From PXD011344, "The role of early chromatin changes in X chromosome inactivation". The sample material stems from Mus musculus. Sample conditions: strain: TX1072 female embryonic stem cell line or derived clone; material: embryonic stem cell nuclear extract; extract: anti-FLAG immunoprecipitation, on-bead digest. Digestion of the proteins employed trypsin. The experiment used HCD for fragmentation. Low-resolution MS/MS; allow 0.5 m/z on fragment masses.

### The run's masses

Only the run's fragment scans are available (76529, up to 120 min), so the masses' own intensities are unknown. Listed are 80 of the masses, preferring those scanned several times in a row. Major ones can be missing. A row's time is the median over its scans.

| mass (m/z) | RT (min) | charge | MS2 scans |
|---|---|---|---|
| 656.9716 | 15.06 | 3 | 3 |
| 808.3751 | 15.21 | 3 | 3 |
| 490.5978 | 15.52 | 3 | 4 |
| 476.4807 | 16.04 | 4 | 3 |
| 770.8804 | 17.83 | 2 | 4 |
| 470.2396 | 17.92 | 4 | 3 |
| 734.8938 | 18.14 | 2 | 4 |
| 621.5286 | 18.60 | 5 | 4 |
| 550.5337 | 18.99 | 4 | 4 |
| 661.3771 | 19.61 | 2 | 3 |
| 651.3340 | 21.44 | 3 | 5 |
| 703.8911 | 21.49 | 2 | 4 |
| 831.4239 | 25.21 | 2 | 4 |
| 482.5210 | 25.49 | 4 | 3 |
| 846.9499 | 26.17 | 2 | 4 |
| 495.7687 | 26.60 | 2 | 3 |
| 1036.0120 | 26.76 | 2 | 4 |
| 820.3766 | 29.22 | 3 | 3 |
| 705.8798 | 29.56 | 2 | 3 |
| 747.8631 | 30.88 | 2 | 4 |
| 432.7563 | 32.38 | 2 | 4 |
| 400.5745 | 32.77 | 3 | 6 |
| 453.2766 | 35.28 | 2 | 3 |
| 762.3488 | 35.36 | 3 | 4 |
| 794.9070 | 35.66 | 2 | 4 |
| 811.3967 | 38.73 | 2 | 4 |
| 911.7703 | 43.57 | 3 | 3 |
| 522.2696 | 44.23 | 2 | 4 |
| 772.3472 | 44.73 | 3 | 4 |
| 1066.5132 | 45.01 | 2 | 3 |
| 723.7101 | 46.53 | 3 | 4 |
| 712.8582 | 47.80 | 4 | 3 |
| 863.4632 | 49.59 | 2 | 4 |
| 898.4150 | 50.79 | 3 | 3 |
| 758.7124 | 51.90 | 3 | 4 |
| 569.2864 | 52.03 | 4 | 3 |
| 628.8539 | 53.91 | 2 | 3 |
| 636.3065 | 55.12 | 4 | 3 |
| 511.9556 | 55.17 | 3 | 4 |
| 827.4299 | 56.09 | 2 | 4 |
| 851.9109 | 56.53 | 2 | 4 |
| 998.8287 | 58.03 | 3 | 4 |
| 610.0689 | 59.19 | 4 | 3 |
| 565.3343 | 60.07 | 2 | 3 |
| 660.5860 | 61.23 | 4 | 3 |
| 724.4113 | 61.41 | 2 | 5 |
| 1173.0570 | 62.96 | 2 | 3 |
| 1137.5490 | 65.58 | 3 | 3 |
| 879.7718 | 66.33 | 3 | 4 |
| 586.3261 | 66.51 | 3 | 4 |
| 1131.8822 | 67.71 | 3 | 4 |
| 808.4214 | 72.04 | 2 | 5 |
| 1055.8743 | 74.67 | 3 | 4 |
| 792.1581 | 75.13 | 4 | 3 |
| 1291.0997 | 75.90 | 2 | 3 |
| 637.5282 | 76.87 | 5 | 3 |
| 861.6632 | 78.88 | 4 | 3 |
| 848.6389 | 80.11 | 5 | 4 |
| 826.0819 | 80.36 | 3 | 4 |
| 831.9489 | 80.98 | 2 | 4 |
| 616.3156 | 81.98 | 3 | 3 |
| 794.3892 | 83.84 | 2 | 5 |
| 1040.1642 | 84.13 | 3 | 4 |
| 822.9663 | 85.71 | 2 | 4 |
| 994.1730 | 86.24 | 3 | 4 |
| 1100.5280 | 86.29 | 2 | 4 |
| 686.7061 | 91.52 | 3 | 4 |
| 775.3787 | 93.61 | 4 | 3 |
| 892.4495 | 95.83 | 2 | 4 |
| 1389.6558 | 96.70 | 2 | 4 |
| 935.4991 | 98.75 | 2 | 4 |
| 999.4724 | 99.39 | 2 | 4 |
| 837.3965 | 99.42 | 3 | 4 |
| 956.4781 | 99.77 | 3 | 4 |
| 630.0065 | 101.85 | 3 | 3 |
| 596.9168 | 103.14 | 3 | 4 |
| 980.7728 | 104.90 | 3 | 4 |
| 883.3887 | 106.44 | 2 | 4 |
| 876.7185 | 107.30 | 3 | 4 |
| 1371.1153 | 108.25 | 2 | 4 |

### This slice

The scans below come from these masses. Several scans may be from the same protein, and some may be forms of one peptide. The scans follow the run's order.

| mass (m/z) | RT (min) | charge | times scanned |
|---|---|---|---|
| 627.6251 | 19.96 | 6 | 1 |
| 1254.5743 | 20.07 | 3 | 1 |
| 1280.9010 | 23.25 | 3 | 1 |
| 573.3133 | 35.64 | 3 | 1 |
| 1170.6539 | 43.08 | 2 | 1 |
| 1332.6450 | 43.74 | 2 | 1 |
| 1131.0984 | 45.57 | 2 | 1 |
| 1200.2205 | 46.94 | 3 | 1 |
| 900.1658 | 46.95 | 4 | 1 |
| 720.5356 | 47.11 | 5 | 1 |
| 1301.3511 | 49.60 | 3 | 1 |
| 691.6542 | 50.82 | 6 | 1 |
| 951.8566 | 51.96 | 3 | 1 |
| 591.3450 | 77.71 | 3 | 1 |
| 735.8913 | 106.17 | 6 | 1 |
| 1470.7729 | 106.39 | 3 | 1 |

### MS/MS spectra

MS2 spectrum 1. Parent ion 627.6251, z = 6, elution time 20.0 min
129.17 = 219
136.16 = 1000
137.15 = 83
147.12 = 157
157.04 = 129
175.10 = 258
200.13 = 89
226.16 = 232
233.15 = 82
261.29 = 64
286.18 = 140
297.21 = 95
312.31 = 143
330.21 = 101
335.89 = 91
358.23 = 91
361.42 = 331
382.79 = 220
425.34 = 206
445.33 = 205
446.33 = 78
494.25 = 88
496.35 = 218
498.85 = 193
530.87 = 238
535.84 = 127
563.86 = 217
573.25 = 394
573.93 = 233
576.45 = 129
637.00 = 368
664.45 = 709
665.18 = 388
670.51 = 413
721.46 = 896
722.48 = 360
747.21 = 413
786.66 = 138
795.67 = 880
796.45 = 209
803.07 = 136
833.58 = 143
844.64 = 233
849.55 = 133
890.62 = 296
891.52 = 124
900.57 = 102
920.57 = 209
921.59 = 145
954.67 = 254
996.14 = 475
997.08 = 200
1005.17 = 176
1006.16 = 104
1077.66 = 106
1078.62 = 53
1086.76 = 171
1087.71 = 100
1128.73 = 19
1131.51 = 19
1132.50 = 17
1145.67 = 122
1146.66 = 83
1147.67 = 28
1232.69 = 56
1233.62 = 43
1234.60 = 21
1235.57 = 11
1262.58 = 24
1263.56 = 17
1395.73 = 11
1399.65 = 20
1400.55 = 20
Candidate peptides:
* SSEPVREDSSGMHHENQTYPPYSPQAQPQAIHR | 0.99
Source protein: Tight junction protein 1 (Tjp1, P39447)
Ion assignments: {"Y immonium": 136.16, "a2": 147.12, "b2 or y1": 175.10, "b3-H2O": 286.18, "y2": 312.31, "y6(2+)": 361.42, "y3": 425.34, "b9(2+)": 494.25, "y4": 496.35, "y10(2+)": 573.25, "b17(3+)": 637.00, "b18(3+)": 670.51, "y6": 721.46, "y6 iso1": 722.48, "y13(2+)": 747.21, "y14(2+)": 795.67, "b15(2+)": 833.58, "y7": 849.55, "b16(2+)": 890.62, "b8": 900.57, "y8": 920.57, "y8 iso1": 921.59, "b17(2+) or y25(3+)": 954.67, "b18-H2O(2+)": 996.14, "b18(2+)": 1005.17, "b19-H2O(2+)": 1077.66, "b19(2+)": 1086.76, "b11": 1131.51, "b11 iso1": 1132.50, "y10": 1145.67, "y10 iso1": 1146.66, "y11": 1232.69, "y11 iso1": 1233.62, "b12": 1262.58, "b12 iso1": 1263.56, "y12": 1395.73, "b13": 1399.65, "b13 iso1": 1400.55}

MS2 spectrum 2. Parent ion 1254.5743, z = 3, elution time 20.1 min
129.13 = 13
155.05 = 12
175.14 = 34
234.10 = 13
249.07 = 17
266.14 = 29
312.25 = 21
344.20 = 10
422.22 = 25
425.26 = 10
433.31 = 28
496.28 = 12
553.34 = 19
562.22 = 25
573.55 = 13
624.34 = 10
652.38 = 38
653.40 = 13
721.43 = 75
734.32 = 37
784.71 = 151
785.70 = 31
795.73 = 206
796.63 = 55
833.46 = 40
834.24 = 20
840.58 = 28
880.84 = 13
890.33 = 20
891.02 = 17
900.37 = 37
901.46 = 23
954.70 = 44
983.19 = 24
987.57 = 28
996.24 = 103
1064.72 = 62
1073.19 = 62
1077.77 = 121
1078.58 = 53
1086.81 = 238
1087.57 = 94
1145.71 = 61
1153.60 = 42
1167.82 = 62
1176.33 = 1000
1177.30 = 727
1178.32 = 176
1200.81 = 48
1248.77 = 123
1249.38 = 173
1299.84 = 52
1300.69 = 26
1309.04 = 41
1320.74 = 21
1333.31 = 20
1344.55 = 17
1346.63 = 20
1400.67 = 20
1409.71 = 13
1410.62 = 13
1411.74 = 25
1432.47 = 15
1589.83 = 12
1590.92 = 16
Candidate peptides:
* SSEPVREDSSGMHHENQ[Deamidated]TYPPYSPQAQPQAIHR | 0.50
* SSEPVREDSSGMHHEN[Deamidated]QTYPPYSPQAQPQAIHR | 0.30
* something else | 0.20
The doubt is over which residue is modified.
Source protein: Tight junction protein 1 (Tjp1, P39447), if the peptide is right
Ion assignments (first sequence): {"y2": 312.25, "y6": 721.43, "y14(2+)": 795.73, "b15(2+)": 833.46, "b8": 900.37, "b8 iso1": 901.46, "y17-H2O(2+)": 983.19, "b9": 987.57, "b18-H2O(2+)": 996.24, "b19-H2O(2+)": 1077.77, "b19(2+)": 1086.81, "y10": 1145.71, "y30(3+)": 1153.60, "parent-H2O(3+)": 1248.77, "b23(2+)": 1309.04}

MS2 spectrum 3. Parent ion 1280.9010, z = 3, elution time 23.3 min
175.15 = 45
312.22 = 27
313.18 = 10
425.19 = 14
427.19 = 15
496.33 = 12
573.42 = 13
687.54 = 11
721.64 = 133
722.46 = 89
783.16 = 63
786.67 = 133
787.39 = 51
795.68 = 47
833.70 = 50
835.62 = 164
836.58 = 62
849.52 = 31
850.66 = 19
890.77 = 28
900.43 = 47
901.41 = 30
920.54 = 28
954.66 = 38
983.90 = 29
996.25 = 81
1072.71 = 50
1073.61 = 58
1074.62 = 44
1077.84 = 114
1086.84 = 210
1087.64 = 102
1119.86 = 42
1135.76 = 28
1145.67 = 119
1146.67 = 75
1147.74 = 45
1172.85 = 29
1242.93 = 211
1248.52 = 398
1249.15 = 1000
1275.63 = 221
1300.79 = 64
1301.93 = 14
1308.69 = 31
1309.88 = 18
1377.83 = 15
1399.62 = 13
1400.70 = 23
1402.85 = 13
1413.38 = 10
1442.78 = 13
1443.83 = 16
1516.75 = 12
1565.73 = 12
Compared with scan 1, the neutral mass is about 79.97 Da heavier. Recurring here: that scan's b13, b19(2+), y2, y4, y6, y7, y8 and y10. Moved by the same mass, divided by the ion's charge: scan 1's y14(2+) to 835.62.
Candidate peptides:
* SSEPVREDSSGMHHENQTYPPYS[Phospho]PQAQPQAIHR | 0.95
Source protein: Tight junction protein 1 (Tjp1, P39447)
Ion assignments: {"y2": 312.22, "y4": 496.33, "y6": 721.64, "y14-H3PO4(2+)": 786.67, "y14(2+)": 835.62, "y7": 849.52, "y7 iso1": 850.66, "b8": 900.43, "b8 iso1": 901.41, "y8": 920.54, "b17(2+)": 954.66, "b18-H2O(2+)": 996.25, "b19-H2O(2+) or b19-NH3(2+)": 1077.84, "b19(2+)": 1086.84, "y10": 1145.67, "y10 iso1": 1146.67, "y20-H3PO4(2+)": 1172.85, "parent-H3PO4(3+)": 1248.52, "y12-H3PO4": 1377.83, "b13": 1399.62}

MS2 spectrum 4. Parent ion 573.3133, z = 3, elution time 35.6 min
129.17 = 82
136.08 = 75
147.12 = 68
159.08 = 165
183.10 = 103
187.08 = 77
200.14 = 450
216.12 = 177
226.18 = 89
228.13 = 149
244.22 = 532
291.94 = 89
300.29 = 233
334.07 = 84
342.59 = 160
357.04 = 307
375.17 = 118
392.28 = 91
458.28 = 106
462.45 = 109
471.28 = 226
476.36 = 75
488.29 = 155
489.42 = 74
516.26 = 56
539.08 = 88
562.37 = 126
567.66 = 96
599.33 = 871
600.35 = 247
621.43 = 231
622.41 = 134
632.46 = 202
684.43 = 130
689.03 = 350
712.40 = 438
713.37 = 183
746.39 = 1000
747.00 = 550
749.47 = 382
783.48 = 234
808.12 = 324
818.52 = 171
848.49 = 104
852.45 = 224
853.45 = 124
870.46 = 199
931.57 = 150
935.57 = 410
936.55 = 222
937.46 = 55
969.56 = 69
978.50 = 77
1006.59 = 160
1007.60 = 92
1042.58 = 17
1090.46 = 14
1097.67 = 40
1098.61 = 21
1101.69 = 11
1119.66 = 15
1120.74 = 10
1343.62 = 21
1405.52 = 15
Candidate peptides:
* NRAEQLASVQYTLPK | 0.99
Source protein: Tight junction protein 1 (Tjp1, P39447)
Ion assignments: {"y1-H2O": 129.17, "Y immonium": 136.08, "y1": 147.12, "y2-H2O": 226.18, "y2": 244.22, "b5(2+)": 300.29, "b6(2+)": 357.04, "y6(2+)": 375.17, "b7(2+)": 392.28, "y4": 458.28, "b4": 471.28, "b9-H2O(2+)": 476.36, "parent-H2O(3+)": 567.66, "b5": 599.33, "b5 iso1": 600.35, "y5": 621.43, "a6": 684.43, "y12(2+)": 689.03, "b6": 712.40, "b6 iso1": 713.37, "y6": 749.47, "b7": 783.48, "y7": 848.49, "b8-H2O": 852.45, "b8-H2O iso1": 853.45, "b8": 870.46, "y8": 935.57, "y8 iso1": 936.55, "b9": 969.56, "y9": 1006.59, "y9 iso1": 1007.60, "b10": 1097.67, "b10 iso1": 1098.61, "y10": 1119.66, "y10 iso1": 1120.74, "b12-H2O": 1343.62}

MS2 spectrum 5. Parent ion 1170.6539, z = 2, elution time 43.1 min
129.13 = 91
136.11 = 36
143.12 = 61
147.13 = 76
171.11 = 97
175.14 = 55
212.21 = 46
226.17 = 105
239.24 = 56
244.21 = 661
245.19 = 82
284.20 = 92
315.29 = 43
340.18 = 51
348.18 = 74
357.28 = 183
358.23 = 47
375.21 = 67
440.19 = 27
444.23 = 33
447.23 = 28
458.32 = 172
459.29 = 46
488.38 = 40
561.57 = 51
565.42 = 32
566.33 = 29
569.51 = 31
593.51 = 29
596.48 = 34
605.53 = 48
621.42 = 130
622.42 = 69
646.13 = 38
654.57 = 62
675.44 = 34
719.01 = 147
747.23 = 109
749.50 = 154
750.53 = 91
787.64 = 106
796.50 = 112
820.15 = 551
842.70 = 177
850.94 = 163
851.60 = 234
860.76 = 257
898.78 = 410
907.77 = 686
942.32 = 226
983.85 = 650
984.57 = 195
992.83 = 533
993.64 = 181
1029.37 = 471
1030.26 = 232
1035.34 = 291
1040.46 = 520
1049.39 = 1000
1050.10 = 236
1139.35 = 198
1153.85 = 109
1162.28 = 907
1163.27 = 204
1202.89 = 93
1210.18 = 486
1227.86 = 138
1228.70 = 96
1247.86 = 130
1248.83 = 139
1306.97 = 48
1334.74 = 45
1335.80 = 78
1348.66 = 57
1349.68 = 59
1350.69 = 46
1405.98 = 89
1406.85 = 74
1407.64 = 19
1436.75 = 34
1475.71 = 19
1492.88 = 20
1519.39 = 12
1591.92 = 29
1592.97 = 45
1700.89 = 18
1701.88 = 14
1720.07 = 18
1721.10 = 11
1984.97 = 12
Compared with scan 4, this peptide measures about 622.38 Da heavier. Recurring here: that scan's y1, y2, y4, y5 and y6. Shifted by that mass: scan 4's b6 to 1334.74 (b12 here), b7 to 1405.98 (b13 here), b8 to 1492.88 (b14 here), b9 to 1591.92 (b15 here), b10 to 1720.07 (b16 here).
Candidate peptides:
* GIIPNKNRAEQLASVQYTLPK | 0.99
Source protein: Tight junction protein 1 (Tjp1, P39447)
Ion assignments: {"y1-H2O": 129.13, "Y immonium": 136.11, "a2": 143.12, "y1": 147.13, "b2": 171.11, "y2-H2O": 226.17, "y2": 244.21, "b3": 284.20, "y3-NH3": 340.18, "y3": 357.28, "y3 iso1": 358.23, "y4-H2O": 440.19, "y4": 458.32, "y4 iso1": 459.29, "b6-H2O": 605.53, "y5": 621.42, "y5 iso1": 622.42, "b14(2+)": 747.23, "y6": 749.50, "y6 iso1": 750.53, "b15(2+)": 796.50, "b16(2+)": 860.76, "b17(2+)": 942.32, "b18(2+)": 992.83, "y18(2+)": 1029.37, "b19(2+)": 1049.39, "y11": 1247.86, "b12": 1334.74, "b13": 1405.98, "b13 iso1": 1406.85, "b14": 1492.88, "b15": 1591.92, "y15-NH3": 1700.89, "b16": 1720.07, "b16 iso1": 1721.10}

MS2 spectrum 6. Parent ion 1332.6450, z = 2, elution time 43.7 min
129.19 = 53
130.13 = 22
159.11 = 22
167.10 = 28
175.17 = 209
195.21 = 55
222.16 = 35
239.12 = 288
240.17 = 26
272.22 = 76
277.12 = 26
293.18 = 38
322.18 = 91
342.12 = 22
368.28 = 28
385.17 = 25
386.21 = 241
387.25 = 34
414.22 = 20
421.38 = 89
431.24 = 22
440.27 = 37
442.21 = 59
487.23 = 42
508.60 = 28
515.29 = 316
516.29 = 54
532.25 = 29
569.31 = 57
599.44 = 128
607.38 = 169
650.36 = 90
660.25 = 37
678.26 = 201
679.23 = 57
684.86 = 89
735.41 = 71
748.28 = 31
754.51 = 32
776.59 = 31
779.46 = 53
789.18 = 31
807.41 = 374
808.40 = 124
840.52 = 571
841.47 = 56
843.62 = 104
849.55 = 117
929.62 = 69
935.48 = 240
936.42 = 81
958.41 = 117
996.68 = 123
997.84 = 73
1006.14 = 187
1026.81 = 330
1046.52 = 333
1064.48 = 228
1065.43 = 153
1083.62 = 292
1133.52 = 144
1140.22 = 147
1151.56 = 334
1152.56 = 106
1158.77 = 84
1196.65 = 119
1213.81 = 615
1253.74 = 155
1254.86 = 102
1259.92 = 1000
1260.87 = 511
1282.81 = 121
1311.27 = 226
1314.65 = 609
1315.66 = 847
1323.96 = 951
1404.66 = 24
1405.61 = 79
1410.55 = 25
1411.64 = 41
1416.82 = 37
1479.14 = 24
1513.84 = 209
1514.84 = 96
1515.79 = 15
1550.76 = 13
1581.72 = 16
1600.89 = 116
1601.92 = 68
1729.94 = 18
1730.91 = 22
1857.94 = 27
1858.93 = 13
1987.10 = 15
Candidate peptides:
* THFEYEKESPYGLSFNKGEVFR | 0.99
Source protein: Tight junction protein 1 (Tjp1, P39447)
Ion assignments: {"y1": 175.17, "b2-NH3": 222.16, "b2": 239.12, "y2": 322.18, "b3-H2O": 368.28, "b3": 386.21, "b3 iso1": 387.25, "y3": 421.38, "a4": 487.23, "b4": 515.29, "b4 iso1": 516.29, "y4-H2O": 532.25, "y5": 607.38, "a5": 650.36, "b5-H2O": 660.25, "b5": 678.26, "b5 iso1": 679.23, "y6": 735.41, "a6": 779.46, "b6": 807.41, "b6 iso1": 808.40, "y7": 849.55, "y16(2+)": 929.62, "b7": 935.48, "b7 iso1": 936.42, "y8": 996.68, "y8 iso1": 997.84, "b8-H2O": 1046.52, "b8": 1064.48, "b8 iso1": 1065.43, "y9": 1083.62, "b9-H2O": 1133.52, "y19(2+)": 1140.22, "b9": 1151.56, "b9 iso1": 1152.56, "y10": 1196.65, "y20(2+)": 1213.81, "y11": 1253.74, "y11 iso1": 1254.86, "parent-H2O(2+)": 1323.96, "b11": 1411.64, "y12": 1416.82, "y13": 1513.84, "y13 iso1": 1514.84, "b13": 1581.72, "y14": 1600.89, "y14 iso1": 1601.92, "y15": 1729.94, "y15 iso1": 1730.91, "y16": 1857.94, "y16 iso1": 1858.93, "y17": 1987.10}

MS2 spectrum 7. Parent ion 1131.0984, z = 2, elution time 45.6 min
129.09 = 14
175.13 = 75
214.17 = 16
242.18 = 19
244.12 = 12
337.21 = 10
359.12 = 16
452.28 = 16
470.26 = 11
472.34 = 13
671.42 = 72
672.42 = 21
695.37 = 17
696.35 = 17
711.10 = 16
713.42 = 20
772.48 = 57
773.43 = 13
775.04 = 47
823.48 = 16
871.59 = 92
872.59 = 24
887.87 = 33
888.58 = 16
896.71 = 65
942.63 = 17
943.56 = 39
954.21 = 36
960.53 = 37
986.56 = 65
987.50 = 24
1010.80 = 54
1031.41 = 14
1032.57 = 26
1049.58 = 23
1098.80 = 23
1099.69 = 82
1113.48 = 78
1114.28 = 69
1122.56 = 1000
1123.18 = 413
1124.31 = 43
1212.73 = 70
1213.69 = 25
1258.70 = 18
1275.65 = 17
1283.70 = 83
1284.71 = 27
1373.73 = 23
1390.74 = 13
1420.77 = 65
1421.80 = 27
Candidate peptides:
* QIIDQDKHALLDVTPNAVDR | 0.99
Source protein: Tight junction protein 1 (Tjp1, P39447)
Ion assignments: {"y1": 175.13, "b2": 242.18, "b4-H2O": 452.28, "y6": 671.42, "y6 iso1": 672.42, "b6-H2O": 695.37, "b6": 713.42, "y7": 772.48, "y7 iso1": 773.43, "y14(2+)": 775.04, "b7-H2O": 823.48, "y8": 871.59, "y8 iso1": 872.59, "y16(2+)": 896.71, "y17(2+)": 954.21, "b8-H2O": 960.53, "y9": 986.56, "y9 iso1": 987.50, "y18(2+)": 1010.80, "b9-NH3": 1032.57, "b9": 1049.58, "y10": 1099.69, "parent-H2O(2+)": 1122.56, "y11": 1212.73, "y11 iso1": 1213.69, "b11-NH3": 1258.70, "y12": 1283.70, "y12 iso1": 1284.71, "b12-NH3": 1373.73, "y13": 1420.77, "y13 iso1": 1421.80}

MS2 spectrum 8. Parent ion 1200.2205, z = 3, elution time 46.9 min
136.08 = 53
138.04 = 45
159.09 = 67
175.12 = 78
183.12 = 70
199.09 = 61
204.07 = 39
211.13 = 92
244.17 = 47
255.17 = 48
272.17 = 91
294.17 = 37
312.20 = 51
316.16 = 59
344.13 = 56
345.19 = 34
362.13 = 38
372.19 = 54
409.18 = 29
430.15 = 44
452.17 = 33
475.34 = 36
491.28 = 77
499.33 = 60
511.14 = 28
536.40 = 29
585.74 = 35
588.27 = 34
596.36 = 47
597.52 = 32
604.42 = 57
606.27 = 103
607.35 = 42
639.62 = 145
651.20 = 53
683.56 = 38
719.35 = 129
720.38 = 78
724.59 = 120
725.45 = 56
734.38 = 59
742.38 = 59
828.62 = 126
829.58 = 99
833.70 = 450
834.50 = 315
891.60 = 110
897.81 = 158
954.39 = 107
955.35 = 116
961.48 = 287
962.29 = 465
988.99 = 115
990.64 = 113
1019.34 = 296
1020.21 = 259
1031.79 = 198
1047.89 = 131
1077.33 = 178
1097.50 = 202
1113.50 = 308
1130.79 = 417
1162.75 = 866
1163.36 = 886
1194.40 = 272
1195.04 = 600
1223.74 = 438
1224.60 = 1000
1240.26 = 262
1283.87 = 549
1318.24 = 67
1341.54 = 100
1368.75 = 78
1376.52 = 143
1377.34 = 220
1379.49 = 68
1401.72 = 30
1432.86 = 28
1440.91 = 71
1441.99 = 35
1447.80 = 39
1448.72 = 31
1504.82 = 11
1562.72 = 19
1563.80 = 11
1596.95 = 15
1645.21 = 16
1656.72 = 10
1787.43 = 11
Candidate peptides:
* IPTYEDQWSYYDDKQ[Deamidated]PYQPRPFENQHPR | 0.45
* IPTYEDQWSYYDDKQPYQ[Deamidated]PRPFENQHPR | 0.35
* something else | 0.20
The doubt is over which residue is modified.
Source protein: Tight junction protein 1 (Tjp1, P39447), if the peptide is right
Ion assignments (first sequence): {"Y immonium": 136.08, "W immonium": 159.09, "y1": 175.12, "a2": 183.12, "b2": 211.13, "y2-NH3": 255.17, "y2": 272.17, "b3-H2O": 294.17, "b3": 312.20, "y3": 409.18, "b4": 475.34, "b5": 604.42, "y10(2+)": 639.62, "y5": 651.20, "b6": 719.35, "b6 iso1": 720.38, "y13(2+)": 833.70, "b21(3+)": 891.60, "y14(2+)": 897.81, "y15(2+)": 962.29, "y16(2+)": 1019.34, "y17(2+)": 1077.33, "b17(2+)": 1097.50, "y27(3+)": 1162.75, "parent-H2O(3+)": 1194.40, "y19(2+)": 1240.26, "y20(2+)": 1283.87, "y21(2+)": 1376.52, "y22(2+)": 1440.91}

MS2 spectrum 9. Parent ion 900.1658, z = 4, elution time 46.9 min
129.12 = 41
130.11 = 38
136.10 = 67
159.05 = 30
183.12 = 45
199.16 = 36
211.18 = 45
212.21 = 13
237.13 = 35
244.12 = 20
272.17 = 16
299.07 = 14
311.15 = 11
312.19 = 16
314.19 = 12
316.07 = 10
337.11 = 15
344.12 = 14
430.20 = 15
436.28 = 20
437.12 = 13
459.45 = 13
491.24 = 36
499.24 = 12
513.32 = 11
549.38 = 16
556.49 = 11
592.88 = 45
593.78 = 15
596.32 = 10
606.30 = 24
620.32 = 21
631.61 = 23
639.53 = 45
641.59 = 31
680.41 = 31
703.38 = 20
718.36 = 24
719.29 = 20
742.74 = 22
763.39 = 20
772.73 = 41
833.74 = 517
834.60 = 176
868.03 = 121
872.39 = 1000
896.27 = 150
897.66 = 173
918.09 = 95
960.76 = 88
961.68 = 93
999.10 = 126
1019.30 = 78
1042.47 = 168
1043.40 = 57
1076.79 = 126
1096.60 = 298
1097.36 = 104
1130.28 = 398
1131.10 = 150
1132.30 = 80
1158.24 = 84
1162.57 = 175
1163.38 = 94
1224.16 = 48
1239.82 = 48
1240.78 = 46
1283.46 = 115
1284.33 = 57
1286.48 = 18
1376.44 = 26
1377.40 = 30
Candidate peptides:
* IPTYEDQWSYYDDKQPYQPRPFENQHPR | 0.99
Source protein: Tight junction protein 1 (Tjp1, P39447)
Ion assignments: {"Y immonium": 136.10, "W immonium": 159.05, "a2": 183.12, "b2": 211.18, "y10(2+)": 639.53, "y15(3+)": 641.59, "y17(3+)": 718.36, "y13(2+)": 833.74, "y14(2+)": 897.66, "y21(3+)": 918.09, "y22(3+)": 960.76, "y15(2+)": 961.68, "y23(3+)": 999.10, "y16(2+)": 1019.30, "y17(2+)": 1076.79, "y25(3+) or b17(2+)": 1096.60, "y26(3+)": 1130.28, "y18(2+)": 1158.24, "y9-H2O or y27(3+)": 1162.57, "y19(2+)": 1239.82, "b10 or y20(2+)": 1283.46, "y21(2+)": 1376.44}

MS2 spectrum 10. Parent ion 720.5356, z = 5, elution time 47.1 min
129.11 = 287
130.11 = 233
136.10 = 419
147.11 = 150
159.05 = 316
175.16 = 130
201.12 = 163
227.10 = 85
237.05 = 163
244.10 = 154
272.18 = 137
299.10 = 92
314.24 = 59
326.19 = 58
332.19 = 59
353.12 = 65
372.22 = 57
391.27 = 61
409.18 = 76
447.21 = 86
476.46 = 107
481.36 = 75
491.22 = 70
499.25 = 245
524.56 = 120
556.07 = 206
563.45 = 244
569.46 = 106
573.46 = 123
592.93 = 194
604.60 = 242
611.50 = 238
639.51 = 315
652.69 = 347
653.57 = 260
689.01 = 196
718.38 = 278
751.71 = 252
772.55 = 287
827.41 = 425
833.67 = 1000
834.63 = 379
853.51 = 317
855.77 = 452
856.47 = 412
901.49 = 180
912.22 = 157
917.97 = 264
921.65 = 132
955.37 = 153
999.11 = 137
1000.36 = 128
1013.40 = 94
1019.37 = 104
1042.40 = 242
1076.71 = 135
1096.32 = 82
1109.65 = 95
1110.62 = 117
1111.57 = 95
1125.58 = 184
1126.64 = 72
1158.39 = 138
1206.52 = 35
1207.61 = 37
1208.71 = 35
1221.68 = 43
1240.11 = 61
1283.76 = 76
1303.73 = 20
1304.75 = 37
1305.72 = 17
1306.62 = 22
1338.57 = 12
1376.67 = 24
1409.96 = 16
Candidate peptides:
* IPTYEDQWSYYDDKQPYQPRPFENQHPR picked at isotope +1 | 0.20
* IPTYEDQWSYYDDKQPYQ[Deamidated]PRPFENQHPR | 0.20
* IPTYEDQWSYYDDKQ[Deamidated]PYQPRPFENQHPR | 0.20
* IPTYEDQWSYYDDKQPYQPRPFEN[Deamidated]QHPR | 0.15
* something else | 0.25
Source protein: Tight junction protein 1 (Tjp1, P39447), if the peptide is right
Ion assignments (first sequence): {"Y immonium": 136.10, "W immonium": 159.05, "y1": 175.16, "y2": 272.18, "y5(2+)": 326.19, "y3": 409.18, "a4": 447.21, "y10(2+)": 639.51, "y17(3+)": 718.38, "y13(2+)": 833.67, "y20(3+)": 855.77, "y21(3+)": 917.97, "y23(3+)": 999.11, "y16(2+)": 1019.37, "y17(2+)": 1076.71, "y25(3+)": 1096.32, "b26(3+)": 1109.65, "y18(2+)": 1158.39}

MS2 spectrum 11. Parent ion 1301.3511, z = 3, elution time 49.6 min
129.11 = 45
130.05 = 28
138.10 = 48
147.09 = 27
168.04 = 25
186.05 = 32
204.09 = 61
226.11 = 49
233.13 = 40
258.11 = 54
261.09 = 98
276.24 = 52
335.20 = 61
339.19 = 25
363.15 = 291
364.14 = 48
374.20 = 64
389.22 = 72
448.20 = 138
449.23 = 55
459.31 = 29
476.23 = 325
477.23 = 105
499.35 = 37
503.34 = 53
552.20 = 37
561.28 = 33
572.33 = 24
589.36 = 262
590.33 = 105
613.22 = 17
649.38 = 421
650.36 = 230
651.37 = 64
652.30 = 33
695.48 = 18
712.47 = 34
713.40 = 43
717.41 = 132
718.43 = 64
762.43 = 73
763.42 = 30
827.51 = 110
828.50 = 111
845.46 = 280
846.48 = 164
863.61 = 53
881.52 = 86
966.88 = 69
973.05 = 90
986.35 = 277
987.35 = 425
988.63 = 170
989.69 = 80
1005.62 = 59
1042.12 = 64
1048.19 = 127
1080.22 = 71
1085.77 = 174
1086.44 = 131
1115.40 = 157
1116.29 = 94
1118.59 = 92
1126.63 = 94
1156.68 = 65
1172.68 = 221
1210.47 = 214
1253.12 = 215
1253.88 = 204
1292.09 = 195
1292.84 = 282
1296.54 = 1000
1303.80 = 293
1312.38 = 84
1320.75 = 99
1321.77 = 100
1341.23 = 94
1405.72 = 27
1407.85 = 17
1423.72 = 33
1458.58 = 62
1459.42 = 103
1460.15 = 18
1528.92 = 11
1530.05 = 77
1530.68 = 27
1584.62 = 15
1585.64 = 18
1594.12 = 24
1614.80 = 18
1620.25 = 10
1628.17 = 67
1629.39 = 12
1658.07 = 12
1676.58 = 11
Candidate peptides:
* [Gln->pyro-Glu]-QNHILKQPALGHPGQRPDKEPNLAYEPQLPYIEK | 0.99
Source protein: Tight junction protein 1 (Tjp1, P39447)
Ion assignments: {"y1-H2O": 129.11, "y1": 147.09, "b2": 226.11, "y2-H2O": 258.11, "y2": 276.24, "a3": 335.20, "b3": 363.15, "b3 iso1": 364.14, "y3": 389.22, "a4": 448.20, "b4": 476.23, "b4 iso1": 477.23, "y4": 552.20, "a5": 561.28, "b5-NH3": 572.33, "b5": 589.36, "b5 iso1": 590.33, "y5": 649.38, "y5 iso1": 650.36, "b6": 717.41, "b6 iso1": 718.43, "y6": 762.43, "y6 iso1": 763.42, "b7-H2O": 827.51, "b7-NH3": 828.50, "b7": 845.46, "b7 iso1": 846.48, "b18(2+)": 986.35, "y8 or y26(3+)": 987.35, "b10": 1126.63, "y22(2+)": 1292.09, "b24(2+)": 1312.38, "b12": 1320.75, "b12 iso1": 1321.77}

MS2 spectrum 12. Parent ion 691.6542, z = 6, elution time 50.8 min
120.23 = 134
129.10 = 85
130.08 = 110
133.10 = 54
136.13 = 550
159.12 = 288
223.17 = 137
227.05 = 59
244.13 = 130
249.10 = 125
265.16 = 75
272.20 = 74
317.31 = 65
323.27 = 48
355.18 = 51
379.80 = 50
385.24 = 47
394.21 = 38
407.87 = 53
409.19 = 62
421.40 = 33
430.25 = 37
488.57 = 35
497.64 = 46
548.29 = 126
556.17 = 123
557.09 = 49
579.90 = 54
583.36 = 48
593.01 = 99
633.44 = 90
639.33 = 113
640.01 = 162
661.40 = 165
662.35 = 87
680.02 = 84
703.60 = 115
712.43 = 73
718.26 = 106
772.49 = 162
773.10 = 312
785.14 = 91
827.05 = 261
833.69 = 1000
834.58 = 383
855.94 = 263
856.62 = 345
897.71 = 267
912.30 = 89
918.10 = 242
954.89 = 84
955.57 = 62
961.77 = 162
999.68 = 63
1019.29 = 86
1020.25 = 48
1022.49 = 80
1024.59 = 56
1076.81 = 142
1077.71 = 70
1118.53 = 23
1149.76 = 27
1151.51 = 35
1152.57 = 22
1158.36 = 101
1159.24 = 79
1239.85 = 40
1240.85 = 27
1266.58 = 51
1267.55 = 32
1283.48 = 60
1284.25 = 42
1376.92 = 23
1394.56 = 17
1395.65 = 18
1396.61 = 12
Against scan 9, the neutral mass is about 547.25 Da heavier. Recurring here: scan 9's y14(2+), y15(2+), y16(2+), y17(2+), y17(3+), y18(2+), y19(2+) and y21(3+).
Candidate peptides:
* FEDRIPTYEDQWSYYDDKQPYQPRPFENQHPR | 0.99
Source protein: Tight junction protein 1 (Tjp1, P39447)
Ion assignments: {"F immonium": 120.23, "Y immonium": 136.13, "W immonium": 159.12, "a2": 249.10, "y2": 272.20, "b6(2+)": 379.80, "y3": 409.19, "b7(2+)": 430.25, "b4": 548.29, "y10(2+)": 639.33, "b5": 661.40, "b5 iso1": 662.35, "y16(3+)": 680.02, "y11(2+)": 703.60, "y17(3+)": 718.26, "y18(3+)": 772.49, "y12(2+) or b18(3+)": 785.14, "y19(3+)": 827.05, "y13(2+)": 833.69, "y20(3+)": 855.94, "y14(2+)": 897.71, "y21(3+)": 918.10, "y15(2+)": 961.77, "y16(2+)": 1019.29, "b8": 1022.49, "y8": 1024.59, "y17(2+)": 1076.81, "b9": 1151.51, "b9 iso1": 1152.57, "y18(2+)": 1158.36, "y19(2+)": 1239.85, "b10": 1266.58, "b10 iso1": 1267.55, "b11": 1394.56, "b11 iso1": 1395.65}

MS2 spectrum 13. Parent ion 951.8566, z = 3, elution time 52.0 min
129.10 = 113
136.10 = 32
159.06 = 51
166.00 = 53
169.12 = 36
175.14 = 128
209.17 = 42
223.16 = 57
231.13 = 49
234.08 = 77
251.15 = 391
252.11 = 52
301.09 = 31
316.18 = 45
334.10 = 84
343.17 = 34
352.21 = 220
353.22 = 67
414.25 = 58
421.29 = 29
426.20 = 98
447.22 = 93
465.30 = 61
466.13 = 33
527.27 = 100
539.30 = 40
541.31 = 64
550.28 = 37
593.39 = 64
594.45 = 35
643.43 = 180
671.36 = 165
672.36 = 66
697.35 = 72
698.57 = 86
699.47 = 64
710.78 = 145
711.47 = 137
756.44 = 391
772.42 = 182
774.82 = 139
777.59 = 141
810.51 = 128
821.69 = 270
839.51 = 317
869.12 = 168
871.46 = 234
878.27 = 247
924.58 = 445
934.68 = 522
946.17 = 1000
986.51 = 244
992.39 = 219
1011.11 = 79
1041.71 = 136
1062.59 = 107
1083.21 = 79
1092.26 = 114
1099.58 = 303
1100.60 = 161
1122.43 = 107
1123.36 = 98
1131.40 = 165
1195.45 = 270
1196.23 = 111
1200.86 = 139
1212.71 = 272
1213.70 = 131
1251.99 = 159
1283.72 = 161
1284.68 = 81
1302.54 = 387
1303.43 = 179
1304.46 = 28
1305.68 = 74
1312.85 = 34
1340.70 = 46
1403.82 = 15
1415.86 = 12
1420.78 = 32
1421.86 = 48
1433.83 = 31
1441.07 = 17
Compared with scan 7, the neutral mass is about 592.37 Da heavier. Recurring here: that scan's y7, y8, y9, y10, y11, y12, y13 and y14(2+). Shifted by that mass: scan 7's b6 to 1305.68 (b11 here).
Candidate peptides:
* LHTIKQIIDQDKHALLDVTPNAVDR | 0.99
Source protein: Tight junction protein 1 (Tjp1, P39447)
Ion assignments: {"y1": 175.14, "a2": 223.16, "b2": 251.15, "b3": 352.21, "b3 iso1": 353.22, "b4-H2O": 447.22, "b4": 465.30, "y10(2+)": 550.28, "b5": 593.39, "y6": 671.36, "y6 iso1": 672.36, "y13(2+)": 710.78, "y7": 772.42, "y14(2+)": 774.82, "b14(2+)": 821.69, "y8": 871.46, "b15(2+)": 878.27, "b16(2+)": 934.68, "parent-H2O(3+)": 946.17, "y9": 986.51, "b17(2+)": 992.39, "b18(2+)": 1041.71, "b9": 1062.59, "b19-H2O(2+)": 1083.21, "b19(2+)": 1092.26, "y10": 1099.58, "y10 iso1": 1100.60, "y20(2+)": 1131.40, "y21(2+)": 1195.45, "y11": 1212.71, "y11 iso1": 1213.70, "y22(2+)": 1251.99, "y12": 1283.72, "y12 iso1": 1284.68, "y23(2+)": 1302.54, "b11": 1305.68, "b24(2+)": 1340.70, "b12-H2O": 1415.86, "y13": 1420.78, "b12": 1433.83}

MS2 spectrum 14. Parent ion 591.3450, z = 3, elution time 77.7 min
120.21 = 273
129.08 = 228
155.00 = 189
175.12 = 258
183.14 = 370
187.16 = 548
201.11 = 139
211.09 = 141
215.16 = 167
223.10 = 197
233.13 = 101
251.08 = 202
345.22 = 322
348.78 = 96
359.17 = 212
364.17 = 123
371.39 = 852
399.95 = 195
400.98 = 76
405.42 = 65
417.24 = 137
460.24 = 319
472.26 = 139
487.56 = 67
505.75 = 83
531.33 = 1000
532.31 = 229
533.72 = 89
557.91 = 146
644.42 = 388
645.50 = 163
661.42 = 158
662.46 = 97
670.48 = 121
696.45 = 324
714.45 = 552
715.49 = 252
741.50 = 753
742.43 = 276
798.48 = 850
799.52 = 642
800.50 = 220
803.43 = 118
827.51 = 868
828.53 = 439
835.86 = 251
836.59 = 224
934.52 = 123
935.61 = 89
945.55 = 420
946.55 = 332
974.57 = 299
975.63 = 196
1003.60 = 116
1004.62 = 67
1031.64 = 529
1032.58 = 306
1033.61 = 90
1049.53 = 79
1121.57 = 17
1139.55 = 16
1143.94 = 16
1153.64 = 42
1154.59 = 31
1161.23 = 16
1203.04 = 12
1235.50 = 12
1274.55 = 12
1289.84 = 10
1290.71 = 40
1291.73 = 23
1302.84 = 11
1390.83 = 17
Candidate peptides:
* FLRPVTIFGPIADVAR | 0.99
Source protein: Tight junction protein 1 (Tjp1, P39447)
Ion assignments: {"y1": 175.12, "a2": 233.13, "y3": 345.22, "y7(2+)": 371.39, "y8(2+)": 399.95, "b7-H2O(2+)": 405.42, "b3": 417.24, "y4": 460.24, "y5": 531.33, "y5 iso1": 532.31, "y6": 644.42, "y6 iso1": 645.50, "b6-H2O": 696.45, "b6 or b13(2+)": 714.45, "y7": 741.50, "y7 iso1": 742.43, "y8": 798.48, "b7": 827.51, "b7 iso1": 828.53, "y9": 945.55, "b8": 974.57, "b8 iso1": 975.63, "b9": 1031.64, "b9 iso1": 1032.58}

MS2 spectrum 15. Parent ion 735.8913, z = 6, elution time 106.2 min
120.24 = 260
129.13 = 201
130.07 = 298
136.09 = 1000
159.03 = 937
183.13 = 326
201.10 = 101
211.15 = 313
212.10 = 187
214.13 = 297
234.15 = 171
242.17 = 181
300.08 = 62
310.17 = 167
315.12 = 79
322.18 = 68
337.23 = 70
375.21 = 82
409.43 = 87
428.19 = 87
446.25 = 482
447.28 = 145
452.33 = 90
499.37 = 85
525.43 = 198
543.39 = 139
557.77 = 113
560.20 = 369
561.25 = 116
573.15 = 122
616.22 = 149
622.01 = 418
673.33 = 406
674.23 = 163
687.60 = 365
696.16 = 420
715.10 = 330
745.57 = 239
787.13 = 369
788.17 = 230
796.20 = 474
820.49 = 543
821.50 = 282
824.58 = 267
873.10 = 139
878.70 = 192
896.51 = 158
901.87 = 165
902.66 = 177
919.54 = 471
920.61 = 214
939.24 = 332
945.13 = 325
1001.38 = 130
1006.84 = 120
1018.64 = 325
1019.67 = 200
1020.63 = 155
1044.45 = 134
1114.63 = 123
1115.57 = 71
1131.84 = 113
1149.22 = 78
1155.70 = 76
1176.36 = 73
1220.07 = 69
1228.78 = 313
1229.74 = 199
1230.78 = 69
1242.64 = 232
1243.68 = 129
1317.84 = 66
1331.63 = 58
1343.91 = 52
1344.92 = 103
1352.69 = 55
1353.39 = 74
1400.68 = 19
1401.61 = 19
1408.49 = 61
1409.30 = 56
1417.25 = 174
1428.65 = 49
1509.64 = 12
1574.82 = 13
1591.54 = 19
Candidate peptides:
* QIIDQDKHALLDVTPNAVDRLNYAQWYPIVVFLNPDSK picked at isotope +1 | 0.60
* QIIDQDKHALLDVTPN[Deamidated]AVDRLNYAQWYPIVVFLNPDSK | 0.20
* QIIDQDKHALLDVTPNAVDRLN[Deamidated]YAQWYPIVVFLNPDSK | 0.10
* QIIDQ[Deamidated]DKHALLDVTPNAVDRLNYAQWYPIVVFLNPDSK | 0.05
The 1 Da shift has two readings: isotope or deamidation.
Source protein: Tight junction protein 1 (Tjp1, P39447)
Ion assignments (first sequence): {"F immonium": 120.24, "y1-H2O": 129.13, "y1-NH3": 130.07, "Y immonium": 136.09, "W immonium": 159.03, "a2": 214.13, "y2": 234.15, "b2": 242.17, "y4-H2O": 428.19, "y4": 446.25, "y4 iso1": 447.28, "b4-H2O": 452.33, "b9(2+)": 525.43, "y5": 560.20, "y5 iso1": 561.25, "y6": 673.33, "y6 iso1": 674.23, "b12(2+)": 696.16, "b13(2+)": 745.57, "b14(2+)": 796.20, "y7": 820.49, "y7 iso1": 821.50, "b23(3+)": 878.70, "y8": 919.54, "y8 iso1": 920.61, "b25(3+)": 945.13, "y9": 1018.64, "y9 iso1": 1019.67, "b19(2+)": 1044.45, "y10-NH3": 1114.63, "y10-NH3 iso1": 1115.57, "y20(2+)": 1220.07, "y11": 1228.78, "y11 iso1": 1229.74, "b24-H2O(2+)": 1343.91}

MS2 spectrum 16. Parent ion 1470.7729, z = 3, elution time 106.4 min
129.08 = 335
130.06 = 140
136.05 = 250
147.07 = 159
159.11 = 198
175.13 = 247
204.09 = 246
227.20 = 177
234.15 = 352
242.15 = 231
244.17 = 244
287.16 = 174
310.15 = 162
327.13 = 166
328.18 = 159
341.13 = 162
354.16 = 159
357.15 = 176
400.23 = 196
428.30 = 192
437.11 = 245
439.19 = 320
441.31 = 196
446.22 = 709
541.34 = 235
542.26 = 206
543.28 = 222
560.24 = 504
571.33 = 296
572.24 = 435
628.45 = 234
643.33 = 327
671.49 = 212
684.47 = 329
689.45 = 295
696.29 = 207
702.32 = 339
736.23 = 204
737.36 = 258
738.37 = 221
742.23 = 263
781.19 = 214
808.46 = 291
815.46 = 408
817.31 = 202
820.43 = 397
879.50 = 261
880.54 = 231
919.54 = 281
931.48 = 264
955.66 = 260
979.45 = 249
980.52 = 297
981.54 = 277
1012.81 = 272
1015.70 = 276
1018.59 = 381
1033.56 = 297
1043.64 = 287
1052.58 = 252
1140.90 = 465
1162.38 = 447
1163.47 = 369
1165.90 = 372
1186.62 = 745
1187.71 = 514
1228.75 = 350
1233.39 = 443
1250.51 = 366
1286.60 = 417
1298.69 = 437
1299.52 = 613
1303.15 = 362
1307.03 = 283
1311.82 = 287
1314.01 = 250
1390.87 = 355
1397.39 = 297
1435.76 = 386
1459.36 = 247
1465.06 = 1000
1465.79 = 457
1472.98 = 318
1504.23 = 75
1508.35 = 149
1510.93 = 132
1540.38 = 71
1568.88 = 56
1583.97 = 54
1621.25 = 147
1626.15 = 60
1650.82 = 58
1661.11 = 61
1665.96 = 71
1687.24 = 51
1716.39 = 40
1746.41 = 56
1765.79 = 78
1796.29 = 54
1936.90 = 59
Candidate peptides:
* QIIDQDKHALLDVTPNAVDRLNYAQWYPIVVFLNPDSK picked at isotope +1 | 0.80
* something else | 0.20
Source protein: Tight junction protein 1 (Tjp1, P39447), if the peptide is right
Ion assignments: {"y1-H2O": 129.08, "Y immonium": 136.05, "y1": 147.07, "W immonium": 159.11, "y3(2+)": 175.13, "y2": 234.15, "b2": 242.15, "b6(2+)": 357.15, "y4-H2O": 428.30, "y4": 446.22, "y5-NH3": 543.28, "y5": 560.24, "y7": 820.43, "y8": 919.54, "y9": 1018.59, "y19(2+)": 1162.38, "y11": 1228.75, "y32(3+)": 1233.39, "y34(3+)": 1314.01, "b12": 1390.87, "b29-H2O(2+)": 1687.24, "y30(2+)": 1716.39}

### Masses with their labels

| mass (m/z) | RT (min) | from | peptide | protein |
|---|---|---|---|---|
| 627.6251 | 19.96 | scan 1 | SSEPVREDSSGMHHENQTYPPYSPQAQPQAIHR | Tjp1 |
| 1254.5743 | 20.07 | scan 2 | SSEPVREDSSGMHHENQ[Deamidated]TYPPYSPQAQPQAIHR (only a guess) | Tjp1, if the peptide is right |
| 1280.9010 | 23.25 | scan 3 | SSEPVREDSSGMHHENQTYPPYS[Phospho]PQAQPQAIHR | Tjp1 |
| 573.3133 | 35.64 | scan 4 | NRAEQLASVQYTLPK | Tjp1 |
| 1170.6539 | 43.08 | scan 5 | GIIPNKNRAEQLASVQYTLPK | Tjp1 |
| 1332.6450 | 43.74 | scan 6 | THFEYEKESPYGLSFNKGEVFR | Tjp1 |
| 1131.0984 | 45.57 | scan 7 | QIIDQDKHALLDVTPNAVDR | Tjp1 |
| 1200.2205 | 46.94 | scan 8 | IPTYEDQWSYYDDKQ[Deamidated]PYQPRPFENQHPR (only a guess) | Tjp1, if the peptide is right |
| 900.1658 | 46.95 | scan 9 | IPTYEDQWSYYDDKQPYQPRPFENQHPR | Tjp1 |
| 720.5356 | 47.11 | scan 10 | IPTYEDQWSYYDDKQPYQPRPFENQHPR picked at isotope +1 (only a guess) | Tjp1, if the peptide is right |
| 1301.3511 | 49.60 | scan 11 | [Gln->pyro-Glu]-QNHILKQPALGHPGQRPDKEPNLAYEPQLPYIEK | Tjp1 |
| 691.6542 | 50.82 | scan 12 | FEDRIPTYEDQWSYYDDKQPYQPRPFENQHPR | Tjp1 |
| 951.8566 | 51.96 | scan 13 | LHTIKQIIDQDKHALLDVTPNAVDR | Tjp1 |
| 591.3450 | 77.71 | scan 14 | FLRPVTIFGPIADVAR | Tjp1 |
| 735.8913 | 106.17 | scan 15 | QIIDQDKHALLDVTPNAVDRLNYAQWYPIVVFLNPDSK picked at isotope +1 (uncertain) | Tjp1 |
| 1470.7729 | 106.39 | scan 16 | QIIDQDKHALLDVTPNAVDRLNYAQWYPIVVFLNPDSK picked at isotope +1 (uncertain) | Tjp1, if the peptide is right |

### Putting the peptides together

- Scans 1, 3, 4, 5, 6, 7, 9, 11, 12, 13, 14 and 15: 11 peptides of Tight junction protein 1 (Tjp1, P39447). These scans cover residues 523-544, 572-592, 643-658, 691-733, 877-909, 1015-1048 and 1080-1111 of its 1745 residues. Scans 2, 8, 10 and 16 may belong here too.